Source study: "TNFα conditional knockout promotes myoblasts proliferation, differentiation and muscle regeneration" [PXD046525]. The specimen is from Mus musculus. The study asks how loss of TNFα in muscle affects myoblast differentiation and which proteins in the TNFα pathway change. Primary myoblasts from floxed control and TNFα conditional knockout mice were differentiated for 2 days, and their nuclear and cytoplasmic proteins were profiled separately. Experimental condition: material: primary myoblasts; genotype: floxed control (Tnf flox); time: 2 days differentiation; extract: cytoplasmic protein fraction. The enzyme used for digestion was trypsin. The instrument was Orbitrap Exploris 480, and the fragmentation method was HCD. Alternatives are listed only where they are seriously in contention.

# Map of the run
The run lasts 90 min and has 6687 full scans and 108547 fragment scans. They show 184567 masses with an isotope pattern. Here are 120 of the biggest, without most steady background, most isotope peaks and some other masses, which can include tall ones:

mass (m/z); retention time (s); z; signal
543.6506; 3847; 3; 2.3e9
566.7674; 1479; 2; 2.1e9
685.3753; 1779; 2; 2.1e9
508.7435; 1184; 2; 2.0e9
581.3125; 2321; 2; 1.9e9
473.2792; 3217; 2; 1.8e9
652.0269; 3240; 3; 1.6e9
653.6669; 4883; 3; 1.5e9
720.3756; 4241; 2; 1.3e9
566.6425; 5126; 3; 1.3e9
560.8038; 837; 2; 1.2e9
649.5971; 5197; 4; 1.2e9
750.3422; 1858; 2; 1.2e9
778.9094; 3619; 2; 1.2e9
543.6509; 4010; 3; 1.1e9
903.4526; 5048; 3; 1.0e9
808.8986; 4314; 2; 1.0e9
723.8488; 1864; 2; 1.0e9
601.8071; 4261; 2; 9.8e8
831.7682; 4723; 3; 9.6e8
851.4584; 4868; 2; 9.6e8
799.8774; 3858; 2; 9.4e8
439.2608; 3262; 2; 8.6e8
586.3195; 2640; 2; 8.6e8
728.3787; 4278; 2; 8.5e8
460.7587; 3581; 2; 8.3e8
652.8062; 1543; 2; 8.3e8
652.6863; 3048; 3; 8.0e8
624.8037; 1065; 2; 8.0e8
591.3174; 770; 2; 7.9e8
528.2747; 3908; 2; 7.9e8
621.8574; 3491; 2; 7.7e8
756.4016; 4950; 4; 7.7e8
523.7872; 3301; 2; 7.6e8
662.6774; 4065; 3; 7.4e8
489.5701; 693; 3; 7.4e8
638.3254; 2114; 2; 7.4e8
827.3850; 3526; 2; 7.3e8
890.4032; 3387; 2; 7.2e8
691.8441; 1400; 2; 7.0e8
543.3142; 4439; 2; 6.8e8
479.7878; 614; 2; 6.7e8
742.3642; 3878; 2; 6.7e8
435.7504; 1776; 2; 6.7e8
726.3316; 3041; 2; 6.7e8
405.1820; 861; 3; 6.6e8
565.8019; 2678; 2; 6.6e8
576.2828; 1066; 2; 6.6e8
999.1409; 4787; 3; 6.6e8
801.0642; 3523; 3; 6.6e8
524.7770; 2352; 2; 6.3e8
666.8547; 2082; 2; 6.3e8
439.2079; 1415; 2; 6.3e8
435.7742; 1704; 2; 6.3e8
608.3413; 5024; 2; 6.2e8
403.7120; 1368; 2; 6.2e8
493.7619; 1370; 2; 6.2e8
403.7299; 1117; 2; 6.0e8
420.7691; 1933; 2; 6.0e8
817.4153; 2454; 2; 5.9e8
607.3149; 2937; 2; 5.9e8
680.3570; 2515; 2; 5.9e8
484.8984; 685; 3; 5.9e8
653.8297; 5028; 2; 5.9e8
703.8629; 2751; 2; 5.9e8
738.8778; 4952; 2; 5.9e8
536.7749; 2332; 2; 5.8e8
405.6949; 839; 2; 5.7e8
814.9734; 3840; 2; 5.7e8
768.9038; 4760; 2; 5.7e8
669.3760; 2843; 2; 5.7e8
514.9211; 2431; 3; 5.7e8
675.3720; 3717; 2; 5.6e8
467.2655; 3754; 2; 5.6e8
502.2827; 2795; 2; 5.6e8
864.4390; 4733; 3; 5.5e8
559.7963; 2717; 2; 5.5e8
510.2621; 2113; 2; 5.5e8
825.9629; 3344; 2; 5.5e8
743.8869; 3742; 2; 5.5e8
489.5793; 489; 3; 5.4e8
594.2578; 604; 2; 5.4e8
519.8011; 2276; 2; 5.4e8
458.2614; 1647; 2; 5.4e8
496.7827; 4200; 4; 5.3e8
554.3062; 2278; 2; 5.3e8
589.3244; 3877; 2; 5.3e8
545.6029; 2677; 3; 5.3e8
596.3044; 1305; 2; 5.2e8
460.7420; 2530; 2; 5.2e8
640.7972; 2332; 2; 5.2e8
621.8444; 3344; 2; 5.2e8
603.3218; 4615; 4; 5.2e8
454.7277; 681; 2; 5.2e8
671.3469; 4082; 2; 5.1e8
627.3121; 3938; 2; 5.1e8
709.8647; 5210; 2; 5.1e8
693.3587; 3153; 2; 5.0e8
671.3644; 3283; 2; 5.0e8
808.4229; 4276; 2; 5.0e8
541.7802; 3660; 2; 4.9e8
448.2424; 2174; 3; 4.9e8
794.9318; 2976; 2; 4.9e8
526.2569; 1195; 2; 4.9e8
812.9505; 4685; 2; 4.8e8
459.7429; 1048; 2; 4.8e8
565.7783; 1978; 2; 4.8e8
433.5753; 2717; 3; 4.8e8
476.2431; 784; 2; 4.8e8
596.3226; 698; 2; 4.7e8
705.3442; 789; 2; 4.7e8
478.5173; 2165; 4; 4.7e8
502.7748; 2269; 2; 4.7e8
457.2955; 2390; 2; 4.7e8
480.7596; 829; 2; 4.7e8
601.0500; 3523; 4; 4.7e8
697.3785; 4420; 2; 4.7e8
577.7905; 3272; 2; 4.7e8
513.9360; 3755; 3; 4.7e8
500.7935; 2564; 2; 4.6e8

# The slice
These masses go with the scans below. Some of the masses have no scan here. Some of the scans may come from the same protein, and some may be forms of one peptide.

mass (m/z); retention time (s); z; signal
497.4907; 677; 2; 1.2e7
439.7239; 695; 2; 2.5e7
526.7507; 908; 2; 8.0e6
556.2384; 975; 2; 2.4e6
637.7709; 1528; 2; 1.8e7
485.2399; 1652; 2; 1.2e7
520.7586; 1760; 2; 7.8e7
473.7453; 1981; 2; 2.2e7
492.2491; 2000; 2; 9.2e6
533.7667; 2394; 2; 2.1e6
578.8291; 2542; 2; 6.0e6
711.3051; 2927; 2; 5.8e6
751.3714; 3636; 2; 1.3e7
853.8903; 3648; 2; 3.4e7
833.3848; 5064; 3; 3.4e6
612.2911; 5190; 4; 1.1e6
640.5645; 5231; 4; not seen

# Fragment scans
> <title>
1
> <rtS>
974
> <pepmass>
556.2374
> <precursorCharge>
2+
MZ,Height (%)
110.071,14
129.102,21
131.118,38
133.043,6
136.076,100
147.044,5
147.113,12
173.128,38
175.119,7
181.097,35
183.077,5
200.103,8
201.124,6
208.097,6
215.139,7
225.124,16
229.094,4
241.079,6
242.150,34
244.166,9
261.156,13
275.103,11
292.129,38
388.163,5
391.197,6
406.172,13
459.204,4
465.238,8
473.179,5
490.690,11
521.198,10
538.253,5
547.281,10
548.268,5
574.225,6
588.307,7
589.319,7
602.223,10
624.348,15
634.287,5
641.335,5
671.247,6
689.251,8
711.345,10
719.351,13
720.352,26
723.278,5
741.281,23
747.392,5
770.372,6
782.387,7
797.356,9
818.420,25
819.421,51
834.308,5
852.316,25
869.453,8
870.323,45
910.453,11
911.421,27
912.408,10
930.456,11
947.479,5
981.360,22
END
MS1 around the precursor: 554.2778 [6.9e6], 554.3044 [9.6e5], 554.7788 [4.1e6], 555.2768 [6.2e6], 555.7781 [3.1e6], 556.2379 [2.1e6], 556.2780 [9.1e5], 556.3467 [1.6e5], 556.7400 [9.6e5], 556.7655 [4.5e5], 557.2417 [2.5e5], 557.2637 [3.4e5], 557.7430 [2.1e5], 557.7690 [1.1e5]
Call: LQEGYDHSY
Probability correct: 0.98
Source protein: S-formylglutathione hydrolase (Esd, Q9R0P3)
Fragment ions: 406.172 y3, 521.198 y4, 741.281 y6, 870.323 y7, 242.150 b2, 388.163 y3-H2O, 723.278 y6-H2O, 852.316 y7-H2O, 981.360 y8-NH3, 490.690 y8-H2O^2, 225.124 b2-NH3, 473.179 int GYDH, 110.071 H immonium, 136.076 Y immonium

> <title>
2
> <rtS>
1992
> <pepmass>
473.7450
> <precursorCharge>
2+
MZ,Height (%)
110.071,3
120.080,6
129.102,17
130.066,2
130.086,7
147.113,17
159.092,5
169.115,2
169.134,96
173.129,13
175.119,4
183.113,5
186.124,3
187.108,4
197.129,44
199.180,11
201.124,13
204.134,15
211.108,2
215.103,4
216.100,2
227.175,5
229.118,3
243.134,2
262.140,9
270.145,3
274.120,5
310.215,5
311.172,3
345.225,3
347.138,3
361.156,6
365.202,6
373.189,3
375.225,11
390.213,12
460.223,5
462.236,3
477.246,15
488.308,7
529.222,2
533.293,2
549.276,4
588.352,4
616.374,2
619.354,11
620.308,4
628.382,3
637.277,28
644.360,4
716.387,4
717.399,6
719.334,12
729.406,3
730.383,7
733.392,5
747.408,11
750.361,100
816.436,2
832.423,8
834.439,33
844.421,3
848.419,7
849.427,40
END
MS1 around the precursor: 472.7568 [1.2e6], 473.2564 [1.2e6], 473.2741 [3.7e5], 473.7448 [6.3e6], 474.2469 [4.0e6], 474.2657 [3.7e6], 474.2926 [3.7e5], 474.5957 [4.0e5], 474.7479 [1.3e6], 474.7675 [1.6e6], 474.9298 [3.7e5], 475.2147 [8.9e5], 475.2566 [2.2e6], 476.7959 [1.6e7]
Call: PVLC(cam)SWGK
Probability correct: 0.99
Source protein: S-formylglutathione hydrolase (Esd, Q9R0P3)
Fragment ions: 147.113 y1, 204.134 y2, 390.213 y3, 477.246 y4, 637.277 y5, 750.361 y6, 849.427 y7, 197.129 b2, 310.215 b3, 129.102 y1-H2O, 130.086 y1-NH3, 186.124 y2-H2O, 187.108 y2-NH3, 373.189 y3-NH3, 460.223 y4-NH3, 169.134 a2, 274.120 int LC(cam), 361.156 int LC(cam)S, 159.092 W immonium

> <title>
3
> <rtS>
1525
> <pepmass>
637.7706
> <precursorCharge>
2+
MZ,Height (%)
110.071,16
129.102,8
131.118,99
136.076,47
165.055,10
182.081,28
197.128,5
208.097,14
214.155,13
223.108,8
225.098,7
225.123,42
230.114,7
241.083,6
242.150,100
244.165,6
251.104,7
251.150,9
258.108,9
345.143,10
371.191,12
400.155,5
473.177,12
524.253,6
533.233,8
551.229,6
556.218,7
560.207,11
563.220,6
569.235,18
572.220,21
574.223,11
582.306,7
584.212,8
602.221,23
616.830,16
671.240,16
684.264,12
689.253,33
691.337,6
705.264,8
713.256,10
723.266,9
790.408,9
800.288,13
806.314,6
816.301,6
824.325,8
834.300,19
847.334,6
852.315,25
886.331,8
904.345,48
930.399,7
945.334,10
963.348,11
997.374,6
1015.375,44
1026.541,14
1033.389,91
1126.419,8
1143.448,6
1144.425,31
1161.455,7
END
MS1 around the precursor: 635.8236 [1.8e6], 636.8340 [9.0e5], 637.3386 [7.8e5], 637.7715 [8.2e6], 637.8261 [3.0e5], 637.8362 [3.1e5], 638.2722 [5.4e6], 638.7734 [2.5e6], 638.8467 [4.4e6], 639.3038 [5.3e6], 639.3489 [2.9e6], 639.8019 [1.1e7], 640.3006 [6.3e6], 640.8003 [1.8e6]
Against scan 1, the neutral mass is about 163.07 Da heavier. Shared peaks include that scan's b2. Shifted by that mass: that scan's y3 to 569.235 (y4 here), y4 to 684.264 (y5 here), y6 to 904.345 (y7 here), y7 to 1033.389 (y8 here).
Call: LQEGYDHSYY
Probability correct: 0.99
Source protein: S-formylglutathione hydrolase (Esd, Q9R0P3)
Fragment ions: 182.081 y1, 345.143 y2, 569.235 y4, 684.264 y5, 847.334 y6, 904.345 y7, 1033.389 y8, 1161.455 y9, 242.150 b2, 371.191 b3, 930.399 b8, 551.229 y4-H2O, 886.331 y7-H2O, 1015.375 y8-H2O, 1143.448 y9-H2O, 1144.425 y9-NH3, 572.220 y9-H2O^2, 225.123 b2-NH3, 214.155 a2, 223.108 int SY-CO, 225.098 int HS, 230.114 int QE-CO, 251.104 int SY, 258.108 int QE, 473.177 int GYDH, 110.071 H immonium, 136.076 Y immonium

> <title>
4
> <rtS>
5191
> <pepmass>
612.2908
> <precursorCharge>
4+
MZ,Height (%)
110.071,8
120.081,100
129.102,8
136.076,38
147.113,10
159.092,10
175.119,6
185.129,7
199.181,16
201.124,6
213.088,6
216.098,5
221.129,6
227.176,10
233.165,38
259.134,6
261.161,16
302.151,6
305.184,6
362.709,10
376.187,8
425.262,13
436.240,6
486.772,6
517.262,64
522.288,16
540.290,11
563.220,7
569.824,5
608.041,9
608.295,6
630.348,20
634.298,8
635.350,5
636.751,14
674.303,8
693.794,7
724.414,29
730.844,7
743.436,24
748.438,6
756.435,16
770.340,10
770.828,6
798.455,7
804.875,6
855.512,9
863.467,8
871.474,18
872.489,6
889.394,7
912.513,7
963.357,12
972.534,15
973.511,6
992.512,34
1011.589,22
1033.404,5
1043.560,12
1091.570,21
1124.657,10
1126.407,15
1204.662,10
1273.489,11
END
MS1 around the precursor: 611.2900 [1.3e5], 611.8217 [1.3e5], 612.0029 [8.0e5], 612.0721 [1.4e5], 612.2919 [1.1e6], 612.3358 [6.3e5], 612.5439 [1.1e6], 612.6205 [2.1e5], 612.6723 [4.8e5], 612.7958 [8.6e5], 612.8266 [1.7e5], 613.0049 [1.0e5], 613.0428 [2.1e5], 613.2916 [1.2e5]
Call: QEGYDHSYYFIATFIADHIR
Probability correct: 0.90
Source protein: S-formylglutathione hydrolase (Esd, Q9R0P3)
Fragment ions: 175.119 y1, 425.262 y3, 540.290 y4, 724.414 y6, 362.709 y6^2, 871.474 y7, 436.240 y7^2, 972.534 y8, 486.772 y8^2, 1043.560 y9, 522.288 y9^2, 569.824 y10-H2O^2, 963.357 b8-NH3, 1126.407 b9-NH3, 563.220 b9-H2O^2, 1273.489 b10-NH3, 636.751 b10-H2O^2, 693.794 b11-NH3^2, 608.041 prec-NH3^4, 185.129 int IA, 233.165 int FI-CO, 261.161 int FI, 110.071 H immonium, 120.081 F immonium, 136.076 Y immonium, 608.295 prec-NH3^4 M+1

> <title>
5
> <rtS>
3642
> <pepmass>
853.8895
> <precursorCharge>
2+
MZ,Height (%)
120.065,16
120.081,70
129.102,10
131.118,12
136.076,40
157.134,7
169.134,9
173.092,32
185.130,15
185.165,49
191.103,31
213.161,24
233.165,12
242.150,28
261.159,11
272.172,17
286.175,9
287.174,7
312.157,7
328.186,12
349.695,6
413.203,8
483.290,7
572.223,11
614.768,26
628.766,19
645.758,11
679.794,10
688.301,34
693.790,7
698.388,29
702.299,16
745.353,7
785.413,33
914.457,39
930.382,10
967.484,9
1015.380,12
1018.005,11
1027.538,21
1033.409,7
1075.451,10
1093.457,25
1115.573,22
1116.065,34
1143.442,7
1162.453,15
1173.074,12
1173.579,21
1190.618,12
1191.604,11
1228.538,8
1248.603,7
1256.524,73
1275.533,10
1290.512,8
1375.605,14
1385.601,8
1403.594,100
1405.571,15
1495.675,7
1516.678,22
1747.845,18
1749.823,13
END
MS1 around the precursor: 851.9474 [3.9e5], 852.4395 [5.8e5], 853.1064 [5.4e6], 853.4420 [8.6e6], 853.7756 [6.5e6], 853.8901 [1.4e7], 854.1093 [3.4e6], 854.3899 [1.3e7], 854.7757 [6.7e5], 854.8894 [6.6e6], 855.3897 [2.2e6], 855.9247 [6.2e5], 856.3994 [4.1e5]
Call: LQEGYDHSYYFIAT
Probability correct: 0.99
Source protein: S-formylglutathione hydrolase (Esd, Q9R0P3)
Fragment ions: 120.065 y1, 191.103 y2, 242.150 b2, 1093.457 b9, 1256.524 b10, 628.766 b10^2, 1403.594 b11, 702.299 b11^2, 1516.678 b12, 173.092 y2-H2O, 286.175 y3-H2O, 688.301 b6-H2O, 1075.451 b9-H2O, 693.790 b11-NH3^2, 1375.605 a11, 157.134 int IA-CO, 185.130 int IA, 233.165 int FI-CO, 261.159 int FI, 120.081 F immonium, 136.076 Y immonium

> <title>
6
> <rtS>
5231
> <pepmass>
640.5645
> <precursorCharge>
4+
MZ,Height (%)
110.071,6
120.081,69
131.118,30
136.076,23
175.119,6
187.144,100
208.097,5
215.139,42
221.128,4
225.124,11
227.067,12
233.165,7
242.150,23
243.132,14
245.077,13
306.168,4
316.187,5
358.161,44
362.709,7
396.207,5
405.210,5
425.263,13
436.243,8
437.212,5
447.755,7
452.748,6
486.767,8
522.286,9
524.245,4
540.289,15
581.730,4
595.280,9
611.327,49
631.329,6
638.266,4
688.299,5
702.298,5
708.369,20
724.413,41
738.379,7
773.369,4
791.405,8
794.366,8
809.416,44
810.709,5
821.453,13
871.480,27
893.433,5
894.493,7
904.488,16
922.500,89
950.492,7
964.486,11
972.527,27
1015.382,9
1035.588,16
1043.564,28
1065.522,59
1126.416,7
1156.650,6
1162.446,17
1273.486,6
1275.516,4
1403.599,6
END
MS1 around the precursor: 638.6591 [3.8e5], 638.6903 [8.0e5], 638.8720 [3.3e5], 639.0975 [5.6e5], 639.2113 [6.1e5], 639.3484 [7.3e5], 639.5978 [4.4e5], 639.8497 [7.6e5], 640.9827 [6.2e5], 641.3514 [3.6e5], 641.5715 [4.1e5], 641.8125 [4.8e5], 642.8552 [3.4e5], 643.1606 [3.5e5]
Relative to scan 4, the neutral mass is about 113.09 Da heavier. The peaks in common include that scan's y6, y6^2, y7, y7^2, y8, y8^2, y9 and y9^2.
Call: LQEGYDHSYYFIATFIADHIR
Probability correct: 0.99
Source protein: S-formylglutathione hydrolase (Esd, Q9R0P3)
Fragment ions: 175.119 y1, 425.263 y3, 540.289 y4, 611.327 y5, 306.168 y5^2, 724.413 y6, 362.709 y6^2, 871.480 y7, 436.243 y7^2, 972.527 y8, 486.767 y8^2, 1043.564 y9, 522.286 y9^2, 1156.650 y10, 773.369 y19^3, 242.150 b2, 1403.599 b11, 702.298 b11^2, 794.366 b13^2, 225.124 b2-NH3, 688.299 b6-H2O, 437.212 int IADH, 110.071 H immonium, 120.081 F immonium, 136.076 Y immonium

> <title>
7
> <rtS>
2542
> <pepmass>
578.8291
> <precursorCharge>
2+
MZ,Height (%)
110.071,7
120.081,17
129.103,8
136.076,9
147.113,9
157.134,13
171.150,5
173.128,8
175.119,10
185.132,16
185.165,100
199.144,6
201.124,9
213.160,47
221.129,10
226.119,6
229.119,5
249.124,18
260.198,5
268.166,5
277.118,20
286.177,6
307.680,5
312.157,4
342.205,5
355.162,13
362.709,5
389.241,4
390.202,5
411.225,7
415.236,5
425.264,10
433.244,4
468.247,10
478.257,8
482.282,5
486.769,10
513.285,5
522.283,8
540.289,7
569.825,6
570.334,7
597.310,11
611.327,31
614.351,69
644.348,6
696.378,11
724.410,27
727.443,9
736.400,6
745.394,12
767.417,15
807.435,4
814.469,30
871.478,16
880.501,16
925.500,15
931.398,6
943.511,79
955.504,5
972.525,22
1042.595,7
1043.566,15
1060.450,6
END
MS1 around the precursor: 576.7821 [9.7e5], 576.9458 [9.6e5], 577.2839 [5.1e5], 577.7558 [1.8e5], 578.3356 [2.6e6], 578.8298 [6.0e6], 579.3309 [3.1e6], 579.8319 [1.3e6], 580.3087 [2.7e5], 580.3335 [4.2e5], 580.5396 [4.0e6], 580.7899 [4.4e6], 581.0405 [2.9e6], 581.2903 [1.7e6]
Relative to scan 4, the neutral mass is about 1289.49 Da lighter. Shared peaks include scan 4's y4, y6, y6^2, y7, y8, y8^2, y9 and y9^2.
Call: IATFIADHIR
Probability correct: 0.99
Source protein: S-formylglutathione hydrolase (Esd, Q9R0P3)
Fragment ions: 175.119 y1, 425.264 y3, 540.289 y4, 611.327 y5, 724.410 y6, 362.709 y6^2, 871.478 y7, 972.525 y8, 486.769 y8^2, 1043.566 y9, 522.283 y9^2, 185.132 b2, 286.177 b3, 433.244 b4, 955.504 y8-NH3, 478.257 y8-NH3^2, 513.285 y9-H2O^2, 268.166 b3-H2O, 415.236 b4-H2O, 157.134 a2, 569.825 prec-H2O^2, 110.071 H immonium, 120.081 F immonium

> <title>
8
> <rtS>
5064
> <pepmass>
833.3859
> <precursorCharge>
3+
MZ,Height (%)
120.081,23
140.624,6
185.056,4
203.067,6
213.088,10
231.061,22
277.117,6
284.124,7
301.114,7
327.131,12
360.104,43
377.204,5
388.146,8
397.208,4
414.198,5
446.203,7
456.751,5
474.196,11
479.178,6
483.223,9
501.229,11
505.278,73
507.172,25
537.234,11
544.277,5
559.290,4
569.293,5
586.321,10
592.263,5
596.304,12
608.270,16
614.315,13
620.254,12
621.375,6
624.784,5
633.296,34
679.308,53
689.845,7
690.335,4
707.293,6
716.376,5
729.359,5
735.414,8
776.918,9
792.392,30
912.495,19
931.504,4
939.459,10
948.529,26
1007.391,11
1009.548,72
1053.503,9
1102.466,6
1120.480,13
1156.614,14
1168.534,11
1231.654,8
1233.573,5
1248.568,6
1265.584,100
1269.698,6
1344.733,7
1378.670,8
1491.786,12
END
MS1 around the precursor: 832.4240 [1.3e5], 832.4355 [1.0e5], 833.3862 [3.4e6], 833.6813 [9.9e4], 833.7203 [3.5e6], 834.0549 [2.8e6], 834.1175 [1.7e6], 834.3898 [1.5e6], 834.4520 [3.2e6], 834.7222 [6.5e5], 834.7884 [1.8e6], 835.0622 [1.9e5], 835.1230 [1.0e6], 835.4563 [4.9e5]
Call: DDEFLSN(deam)GQLLPDNFIAAC(cam)TEK
Probability correct: 0.95
Source protein: S-formylglutathione hydrolase (Esd, Q9R0P3)
Fragment ions: 377.204 y3, 537.234 y4, 608.270 y5, 679.308 y6, 792.392 y7, 939.459 y8, 1053.503 y9, 1168.534 y10, 1265.584 y11, 633.296 y11^2, 1378.670 y12, 231.061 b2, 360.104 b3, 507.172 b4, 620.254 b5, 707.293 b6, 1007.391 b9, 1120.480 b10, 1233.573 b11, 1248.568 y11-NH3, 624.784 y11-NH3^2, 1102.466 b10-H2O, 203.067 a2, 479.178 a4, 592.263 a5, 213.088 int PD, 277.117 int EF, 301.114 int N(deam)GQ, 327.131 int PDN, 388.146 int SN(deam)GQ, 414.198 int N(deam)GQL, 474.196 int PDNF, 120.081 F immonium

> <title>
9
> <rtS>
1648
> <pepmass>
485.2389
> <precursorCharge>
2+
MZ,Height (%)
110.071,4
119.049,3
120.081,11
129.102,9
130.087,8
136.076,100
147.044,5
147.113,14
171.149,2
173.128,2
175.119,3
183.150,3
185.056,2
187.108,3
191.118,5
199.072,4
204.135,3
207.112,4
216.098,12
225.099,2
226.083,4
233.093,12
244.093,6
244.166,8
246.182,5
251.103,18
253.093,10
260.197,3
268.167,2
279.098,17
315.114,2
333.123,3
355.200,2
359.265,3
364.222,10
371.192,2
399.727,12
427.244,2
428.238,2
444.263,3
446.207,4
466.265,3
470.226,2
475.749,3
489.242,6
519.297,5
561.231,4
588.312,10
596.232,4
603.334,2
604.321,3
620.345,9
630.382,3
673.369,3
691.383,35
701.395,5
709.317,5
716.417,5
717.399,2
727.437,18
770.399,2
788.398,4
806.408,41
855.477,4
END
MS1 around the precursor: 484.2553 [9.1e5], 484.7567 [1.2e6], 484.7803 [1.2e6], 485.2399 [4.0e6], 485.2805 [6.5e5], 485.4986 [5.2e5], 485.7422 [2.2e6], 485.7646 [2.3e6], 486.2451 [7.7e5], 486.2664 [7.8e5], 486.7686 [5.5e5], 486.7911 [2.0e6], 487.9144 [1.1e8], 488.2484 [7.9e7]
Call: YDATC(cam)LVK
Probability correct: 0.99
Source protein: S-formylglutathione hydrolase (Esd, Q9R0P3)
Fragment ions: 147.113 y1, 246.182 y2, 359.265 y3, 519.297 y4, 620.345 y5, 691.383 y6, 806.408 y7, 279.098 b2, 129.102 y1-H2O, 130.087 y1-NH3, 673.369 y6-H2O, 788.398 y7-H2O, 251.103 a2, 315.114 int ATC(cam)-H2O, 333.123 int ATC(cam), 446.207 int ATC(cam)L, 136.076 Y immonium

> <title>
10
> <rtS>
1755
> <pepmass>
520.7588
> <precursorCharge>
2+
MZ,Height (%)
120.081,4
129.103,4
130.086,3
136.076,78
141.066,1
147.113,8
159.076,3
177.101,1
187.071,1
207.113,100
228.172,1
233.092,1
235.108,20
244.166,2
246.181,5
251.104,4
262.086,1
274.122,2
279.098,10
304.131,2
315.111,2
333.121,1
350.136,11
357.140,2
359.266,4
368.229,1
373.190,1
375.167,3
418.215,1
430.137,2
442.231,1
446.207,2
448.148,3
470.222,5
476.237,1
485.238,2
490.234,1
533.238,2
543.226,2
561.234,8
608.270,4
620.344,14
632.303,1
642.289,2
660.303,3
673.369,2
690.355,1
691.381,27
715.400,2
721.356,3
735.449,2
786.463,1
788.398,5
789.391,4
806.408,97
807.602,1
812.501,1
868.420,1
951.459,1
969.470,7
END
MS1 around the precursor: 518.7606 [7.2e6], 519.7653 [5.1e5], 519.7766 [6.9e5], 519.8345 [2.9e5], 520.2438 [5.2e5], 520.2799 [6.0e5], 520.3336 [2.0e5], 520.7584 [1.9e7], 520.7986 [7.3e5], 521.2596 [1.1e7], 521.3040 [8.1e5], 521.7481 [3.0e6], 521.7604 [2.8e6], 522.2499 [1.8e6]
Compared with scan 9, this peptide measures about 71.04 Da heavier. Shared peaks include scan 9's y1, y2, y3, y5, y6 and y7. Moved by the same mass: that scan's b2 to 350.136 (b3 here).
Call: AYDATC(cam)LVK
Probability correct: 0.99
Source protein: S-formylglutathione hydrolase (Esd, Q9R0P3)
Fragment ions: 147.113 y1, 246.181 y2, 359.266 y3, 620.344 y5, 691.381 y6, 806.408 y7, 969.470 y8, 485.238 y8^2, 235.108 b2, 350.136 b3, 129.103 y1-H2O, 130.086 y1-NH3, 228.172 y2-H2O, 673.369 y6-H2O, 788.398 y7-H2O, 951.459 y8-H2O, 476.237 y8-H2O^2, 207.113 a2, 159.076 int DA-CO, 187.071 int DA, 251.104 int YD-CO, 262.086 int TC(cam), 274.122 int C(cam)L, 279.098 int YD, 315.111 int ATC(cam)-H2O, 333.121 int ATC(cam), 373.190 int C(cam)LV, 375.167 int TC(cam)L, 446.207 int ATC(cam)L, 448.148 int DATC(cam), 136.076 Y immonium

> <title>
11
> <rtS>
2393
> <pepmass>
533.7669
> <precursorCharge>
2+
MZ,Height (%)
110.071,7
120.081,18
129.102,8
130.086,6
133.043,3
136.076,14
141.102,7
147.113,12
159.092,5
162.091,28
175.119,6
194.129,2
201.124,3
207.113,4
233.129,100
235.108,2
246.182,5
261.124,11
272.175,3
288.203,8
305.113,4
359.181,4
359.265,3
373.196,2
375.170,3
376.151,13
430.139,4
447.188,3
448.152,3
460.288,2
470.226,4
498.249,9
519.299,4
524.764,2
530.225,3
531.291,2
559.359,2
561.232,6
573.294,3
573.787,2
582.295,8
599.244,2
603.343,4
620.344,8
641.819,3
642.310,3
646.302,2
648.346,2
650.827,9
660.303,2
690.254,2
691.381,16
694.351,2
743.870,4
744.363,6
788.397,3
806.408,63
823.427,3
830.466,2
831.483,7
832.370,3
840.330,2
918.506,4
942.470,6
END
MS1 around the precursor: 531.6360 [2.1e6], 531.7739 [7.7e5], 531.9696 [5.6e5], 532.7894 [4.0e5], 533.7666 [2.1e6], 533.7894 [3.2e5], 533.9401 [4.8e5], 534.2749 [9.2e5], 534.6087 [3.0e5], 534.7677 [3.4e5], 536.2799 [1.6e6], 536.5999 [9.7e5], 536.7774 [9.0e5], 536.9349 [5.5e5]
Against scan 10, the neutral mass is about 26.02 Da heavier. Recurring here: that scan's y1, y2, y3, y5, y6 and y7. Moved by the same mass: scan 10's b2 to 261.124, b3 to 376.151.
Call: (+26)-AYDATC(cam)LVK
Probability correct: 0.70
Source protein: S-formylglutathione hydrolase (Esd, Q9R0P3), if the peptide is right
Fragment ions: 147.113 y1, 246.182 y2, 359.265 y3, 519.299 y4, 620.344 y5, 691.381 y6, 806.408 y7, 261.124 b2, 376.151 b3, 447.188 b4, 129.102 y1-H2O, 130.086 y1-NH3, 788.397 y7-H2O, 530.225 b5-H2O, 690.254 b6-H2O, 233.129 a2, 524.764 prec-H2O^2, 375.170 int TC(cam)L, 448.152 int DATC(cam), 133.043 C(cam) immonium, 136.076 Y immonium

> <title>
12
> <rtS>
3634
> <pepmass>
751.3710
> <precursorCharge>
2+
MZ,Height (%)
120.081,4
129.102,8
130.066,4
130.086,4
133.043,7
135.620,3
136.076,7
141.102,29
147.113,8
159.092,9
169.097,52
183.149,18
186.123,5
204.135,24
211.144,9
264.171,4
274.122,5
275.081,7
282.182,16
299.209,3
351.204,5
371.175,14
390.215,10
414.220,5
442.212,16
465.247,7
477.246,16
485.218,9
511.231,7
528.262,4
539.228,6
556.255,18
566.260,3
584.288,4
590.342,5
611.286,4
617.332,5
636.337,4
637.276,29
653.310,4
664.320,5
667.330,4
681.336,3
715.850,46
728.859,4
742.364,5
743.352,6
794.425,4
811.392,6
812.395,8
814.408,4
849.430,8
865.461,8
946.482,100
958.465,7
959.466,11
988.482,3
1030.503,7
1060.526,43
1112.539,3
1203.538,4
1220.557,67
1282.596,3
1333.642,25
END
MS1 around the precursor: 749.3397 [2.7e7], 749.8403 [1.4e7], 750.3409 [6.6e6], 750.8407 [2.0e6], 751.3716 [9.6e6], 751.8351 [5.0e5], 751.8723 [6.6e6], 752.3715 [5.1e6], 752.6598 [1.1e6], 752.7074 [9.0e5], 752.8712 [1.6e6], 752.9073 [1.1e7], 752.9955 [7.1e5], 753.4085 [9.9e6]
Relative to scan 2, the neutral mass is about 555.25 Da heavier. Shared peaks include that scan's y1, y2, y3, y4, y5 and y7. Moved by the same mass: that scan's b3 to 865.461 (b8 here).
Call: APIC(cam)NPVLC(cam)SWGK
Probability correct: 0.99
Source protein: S-formylglutathione hydrolase (Esd, Q9R0P3)
Fragment ions: 147.113 y1, 204.135 y2, 390.215 y3, 477.246 y4, 637.276 y5, 849.430 y7, 946.482 y8, 1060.526 y9, 1220.557 y10, 1333.642 y11, 667.330 y11^2, 715.850 y12^2, 169.097 b2, 282.182 b3, 442.212 b4, 556.255 b5, 653.310 b6, 865.461 b8, 129.102 y1-H2O, 130.086 y1-NH3, 186.123 y2-H2O, 1203.538 y10-NH3, 264.171 b3-H2O, 539.228 b5-NH3, 141.102 a2, 414.220 a4, 528.262 a5, 742.364 prec-H2O^2, 183.149 int PI-CO, 211.144 int PI, 274.122 int IC(cam), 275.081 int C(cam)N, 371.175 int PIC(cam), 485.218 int PIC(cam)N, 681.336 int PIC(cam)NPV, 743.352 int PVLC(cam)SW, 133.043 C(cam) immonium, 159.092 W immonium

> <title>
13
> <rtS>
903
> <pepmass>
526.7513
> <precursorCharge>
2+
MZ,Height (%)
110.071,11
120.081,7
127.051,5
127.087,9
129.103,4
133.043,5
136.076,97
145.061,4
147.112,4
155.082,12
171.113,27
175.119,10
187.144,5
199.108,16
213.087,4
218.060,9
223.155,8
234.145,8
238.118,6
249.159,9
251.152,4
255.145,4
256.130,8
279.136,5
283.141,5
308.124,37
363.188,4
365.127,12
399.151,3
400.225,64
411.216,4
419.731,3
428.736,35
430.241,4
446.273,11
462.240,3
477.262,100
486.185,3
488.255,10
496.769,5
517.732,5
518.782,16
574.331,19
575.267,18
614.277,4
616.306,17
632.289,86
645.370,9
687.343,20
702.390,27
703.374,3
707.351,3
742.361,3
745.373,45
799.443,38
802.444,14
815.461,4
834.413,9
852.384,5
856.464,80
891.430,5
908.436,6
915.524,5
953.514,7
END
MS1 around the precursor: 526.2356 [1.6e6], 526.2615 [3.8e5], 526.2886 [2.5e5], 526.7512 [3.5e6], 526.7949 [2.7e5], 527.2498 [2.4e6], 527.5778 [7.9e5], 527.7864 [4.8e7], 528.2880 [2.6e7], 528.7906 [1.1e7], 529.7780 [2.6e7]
Call: SGYLGPDESK
Probability correct: 0.99
Source protein: S-formylglutathione hydrolase (Esd, Q9R0P3)
Fragment ions: 147.112 y1, 234.145 y2, 363.188 y3, 575.267 y5, 632.289 y6, 745.373 y7, 908.436 y8, 145.061 b2, 308.124 b3, 129.103 y1-H2O, 614.277 y6-H2O, 127.051 b2-H2O, 399.151 int GPDE, 136.076 Y immonium

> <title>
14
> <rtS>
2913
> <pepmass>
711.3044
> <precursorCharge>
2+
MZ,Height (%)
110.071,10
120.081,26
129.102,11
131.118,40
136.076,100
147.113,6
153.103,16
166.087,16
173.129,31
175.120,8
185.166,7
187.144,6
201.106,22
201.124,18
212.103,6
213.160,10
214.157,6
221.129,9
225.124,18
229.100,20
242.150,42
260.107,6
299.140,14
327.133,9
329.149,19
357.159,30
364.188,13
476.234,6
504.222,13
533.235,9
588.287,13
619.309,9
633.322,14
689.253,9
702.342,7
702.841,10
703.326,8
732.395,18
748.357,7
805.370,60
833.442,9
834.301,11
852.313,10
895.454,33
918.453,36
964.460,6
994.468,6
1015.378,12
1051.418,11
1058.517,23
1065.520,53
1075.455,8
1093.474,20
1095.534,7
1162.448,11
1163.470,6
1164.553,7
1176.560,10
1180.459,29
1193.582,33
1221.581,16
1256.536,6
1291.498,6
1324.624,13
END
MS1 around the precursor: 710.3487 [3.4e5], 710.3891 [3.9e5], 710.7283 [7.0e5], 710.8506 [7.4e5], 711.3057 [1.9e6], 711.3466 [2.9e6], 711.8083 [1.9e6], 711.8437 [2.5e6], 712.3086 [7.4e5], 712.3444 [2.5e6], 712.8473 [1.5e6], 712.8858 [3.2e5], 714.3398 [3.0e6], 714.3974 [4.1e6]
Relative to scan 3, this peptide measures about 147.07 Da heavier. Recurring here: scan 3's b2. Shifted by that mass: that scan's y1 to 329.149 (y2 here), y7 to 1051.418 (y8 here), y8 to 1180.459 (y9 here).
Call: LQEGYDHSYYF
Probability correct: 0.75
Source protein: S-formylglutathione hydrolase (Esd, Q9R0P3), if the peptide is right
Fragment ions: 166.087 y1, 329.149 y2, 1051.418 y8, 1180.459 y9, 242.150 b2, 1256.536 b10, 1162.448 y9-H2O, 1291.498 y10-NH3, 225.124 b2-NH3, 1075.455 b9-H2O, 214.157 a2, 110.071 H immonium, 120.081 F immonium, 136.076 Y immonium

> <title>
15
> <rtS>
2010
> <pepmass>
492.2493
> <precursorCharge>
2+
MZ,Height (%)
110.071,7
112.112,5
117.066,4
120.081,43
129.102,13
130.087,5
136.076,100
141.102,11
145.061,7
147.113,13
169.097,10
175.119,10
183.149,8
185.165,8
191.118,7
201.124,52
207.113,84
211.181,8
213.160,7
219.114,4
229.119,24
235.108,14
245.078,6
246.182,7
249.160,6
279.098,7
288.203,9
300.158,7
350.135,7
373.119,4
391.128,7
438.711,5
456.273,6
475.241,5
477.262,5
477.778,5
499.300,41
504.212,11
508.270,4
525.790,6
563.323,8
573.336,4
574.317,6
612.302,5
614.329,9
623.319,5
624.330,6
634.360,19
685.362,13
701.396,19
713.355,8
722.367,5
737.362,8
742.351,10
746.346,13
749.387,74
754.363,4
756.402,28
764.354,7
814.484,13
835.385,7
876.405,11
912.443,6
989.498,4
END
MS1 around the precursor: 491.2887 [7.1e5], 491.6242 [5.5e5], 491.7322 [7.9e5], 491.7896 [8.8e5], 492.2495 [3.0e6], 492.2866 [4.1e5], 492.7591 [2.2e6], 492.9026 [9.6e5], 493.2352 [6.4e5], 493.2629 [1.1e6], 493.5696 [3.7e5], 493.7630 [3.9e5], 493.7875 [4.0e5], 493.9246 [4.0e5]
Against scan 10, this peptide measures about 57.02 Da lighter. The peaks in common include scan 10's b2, b3, y1 and y2. Shifted by that mass: that scan's y5 to 563.323, y6 to 634.360, y7 to 749.387, y8 to 912.443.
Call: AYDATCLVK
Probability correct: 0.99
Source protein: S-formylglutathione hydrolase (Esd, Q9R0P3)
Fragment ions: 147.113 y1, 246.182 y2, 563.323 y5, 634.360 y6, 749.387 y7, 912.443 y8, 235.108 b2, 350.135 b3, 129.102 y1-H2O, 130.087 y1-NH3, 504.212 b5-H2O, 207.113 a2, 391.128 int DATC, 136.076 Y immonium

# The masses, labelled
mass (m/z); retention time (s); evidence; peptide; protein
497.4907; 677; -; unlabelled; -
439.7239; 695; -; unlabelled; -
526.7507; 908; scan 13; SGYLGPDESK; Esd
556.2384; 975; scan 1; LQEGYDHSY; Esd
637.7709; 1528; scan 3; LQEGYDHSYY; Esd
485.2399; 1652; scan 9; YDATC(cam)LVK; Esd
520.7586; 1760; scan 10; AYDATC(cam)LVK; Esd
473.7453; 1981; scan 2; PVLC(cam)SWGK; Esd
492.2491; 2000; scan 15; AYDATCLVK; Esd
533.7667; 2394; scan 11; (+26)-AYDATC(cam)LVK (uncertain); Esd, if the peptide is right
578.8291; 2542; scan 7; IATFIADHIR; Esd
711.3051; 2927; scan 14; LQEGYDHSYYF (uncertain); Esd, if the peptide is right
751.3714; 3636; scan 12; APIC(cam)NPVLC(cam)SWGK; Esd
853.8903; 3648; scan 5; LQEGYDHSYYFIAT; Esd
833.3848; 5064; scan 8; DDEFLSN(deam)GQLLPDNFIAAC(cam)TEK; Esd
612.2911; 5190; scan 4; QEGYDHSYYFIATFIADHIR; Esd
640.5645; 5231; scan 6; LQEGYDHSYYFIATFIADHIR; Esd

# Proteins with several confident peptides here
- Scans 1, 2, 3, 4, 5, 6, 7, 8, 9, 10, 12, 13 and 15: 12 peptides of S-formylglutathione hydrolase (Esd, Q9R0P3). These scans cover residues 173-185, 189-198, 201-209, 225-246 and 254-274 of its 282 residues. Scans 11 and 14 may belong here too.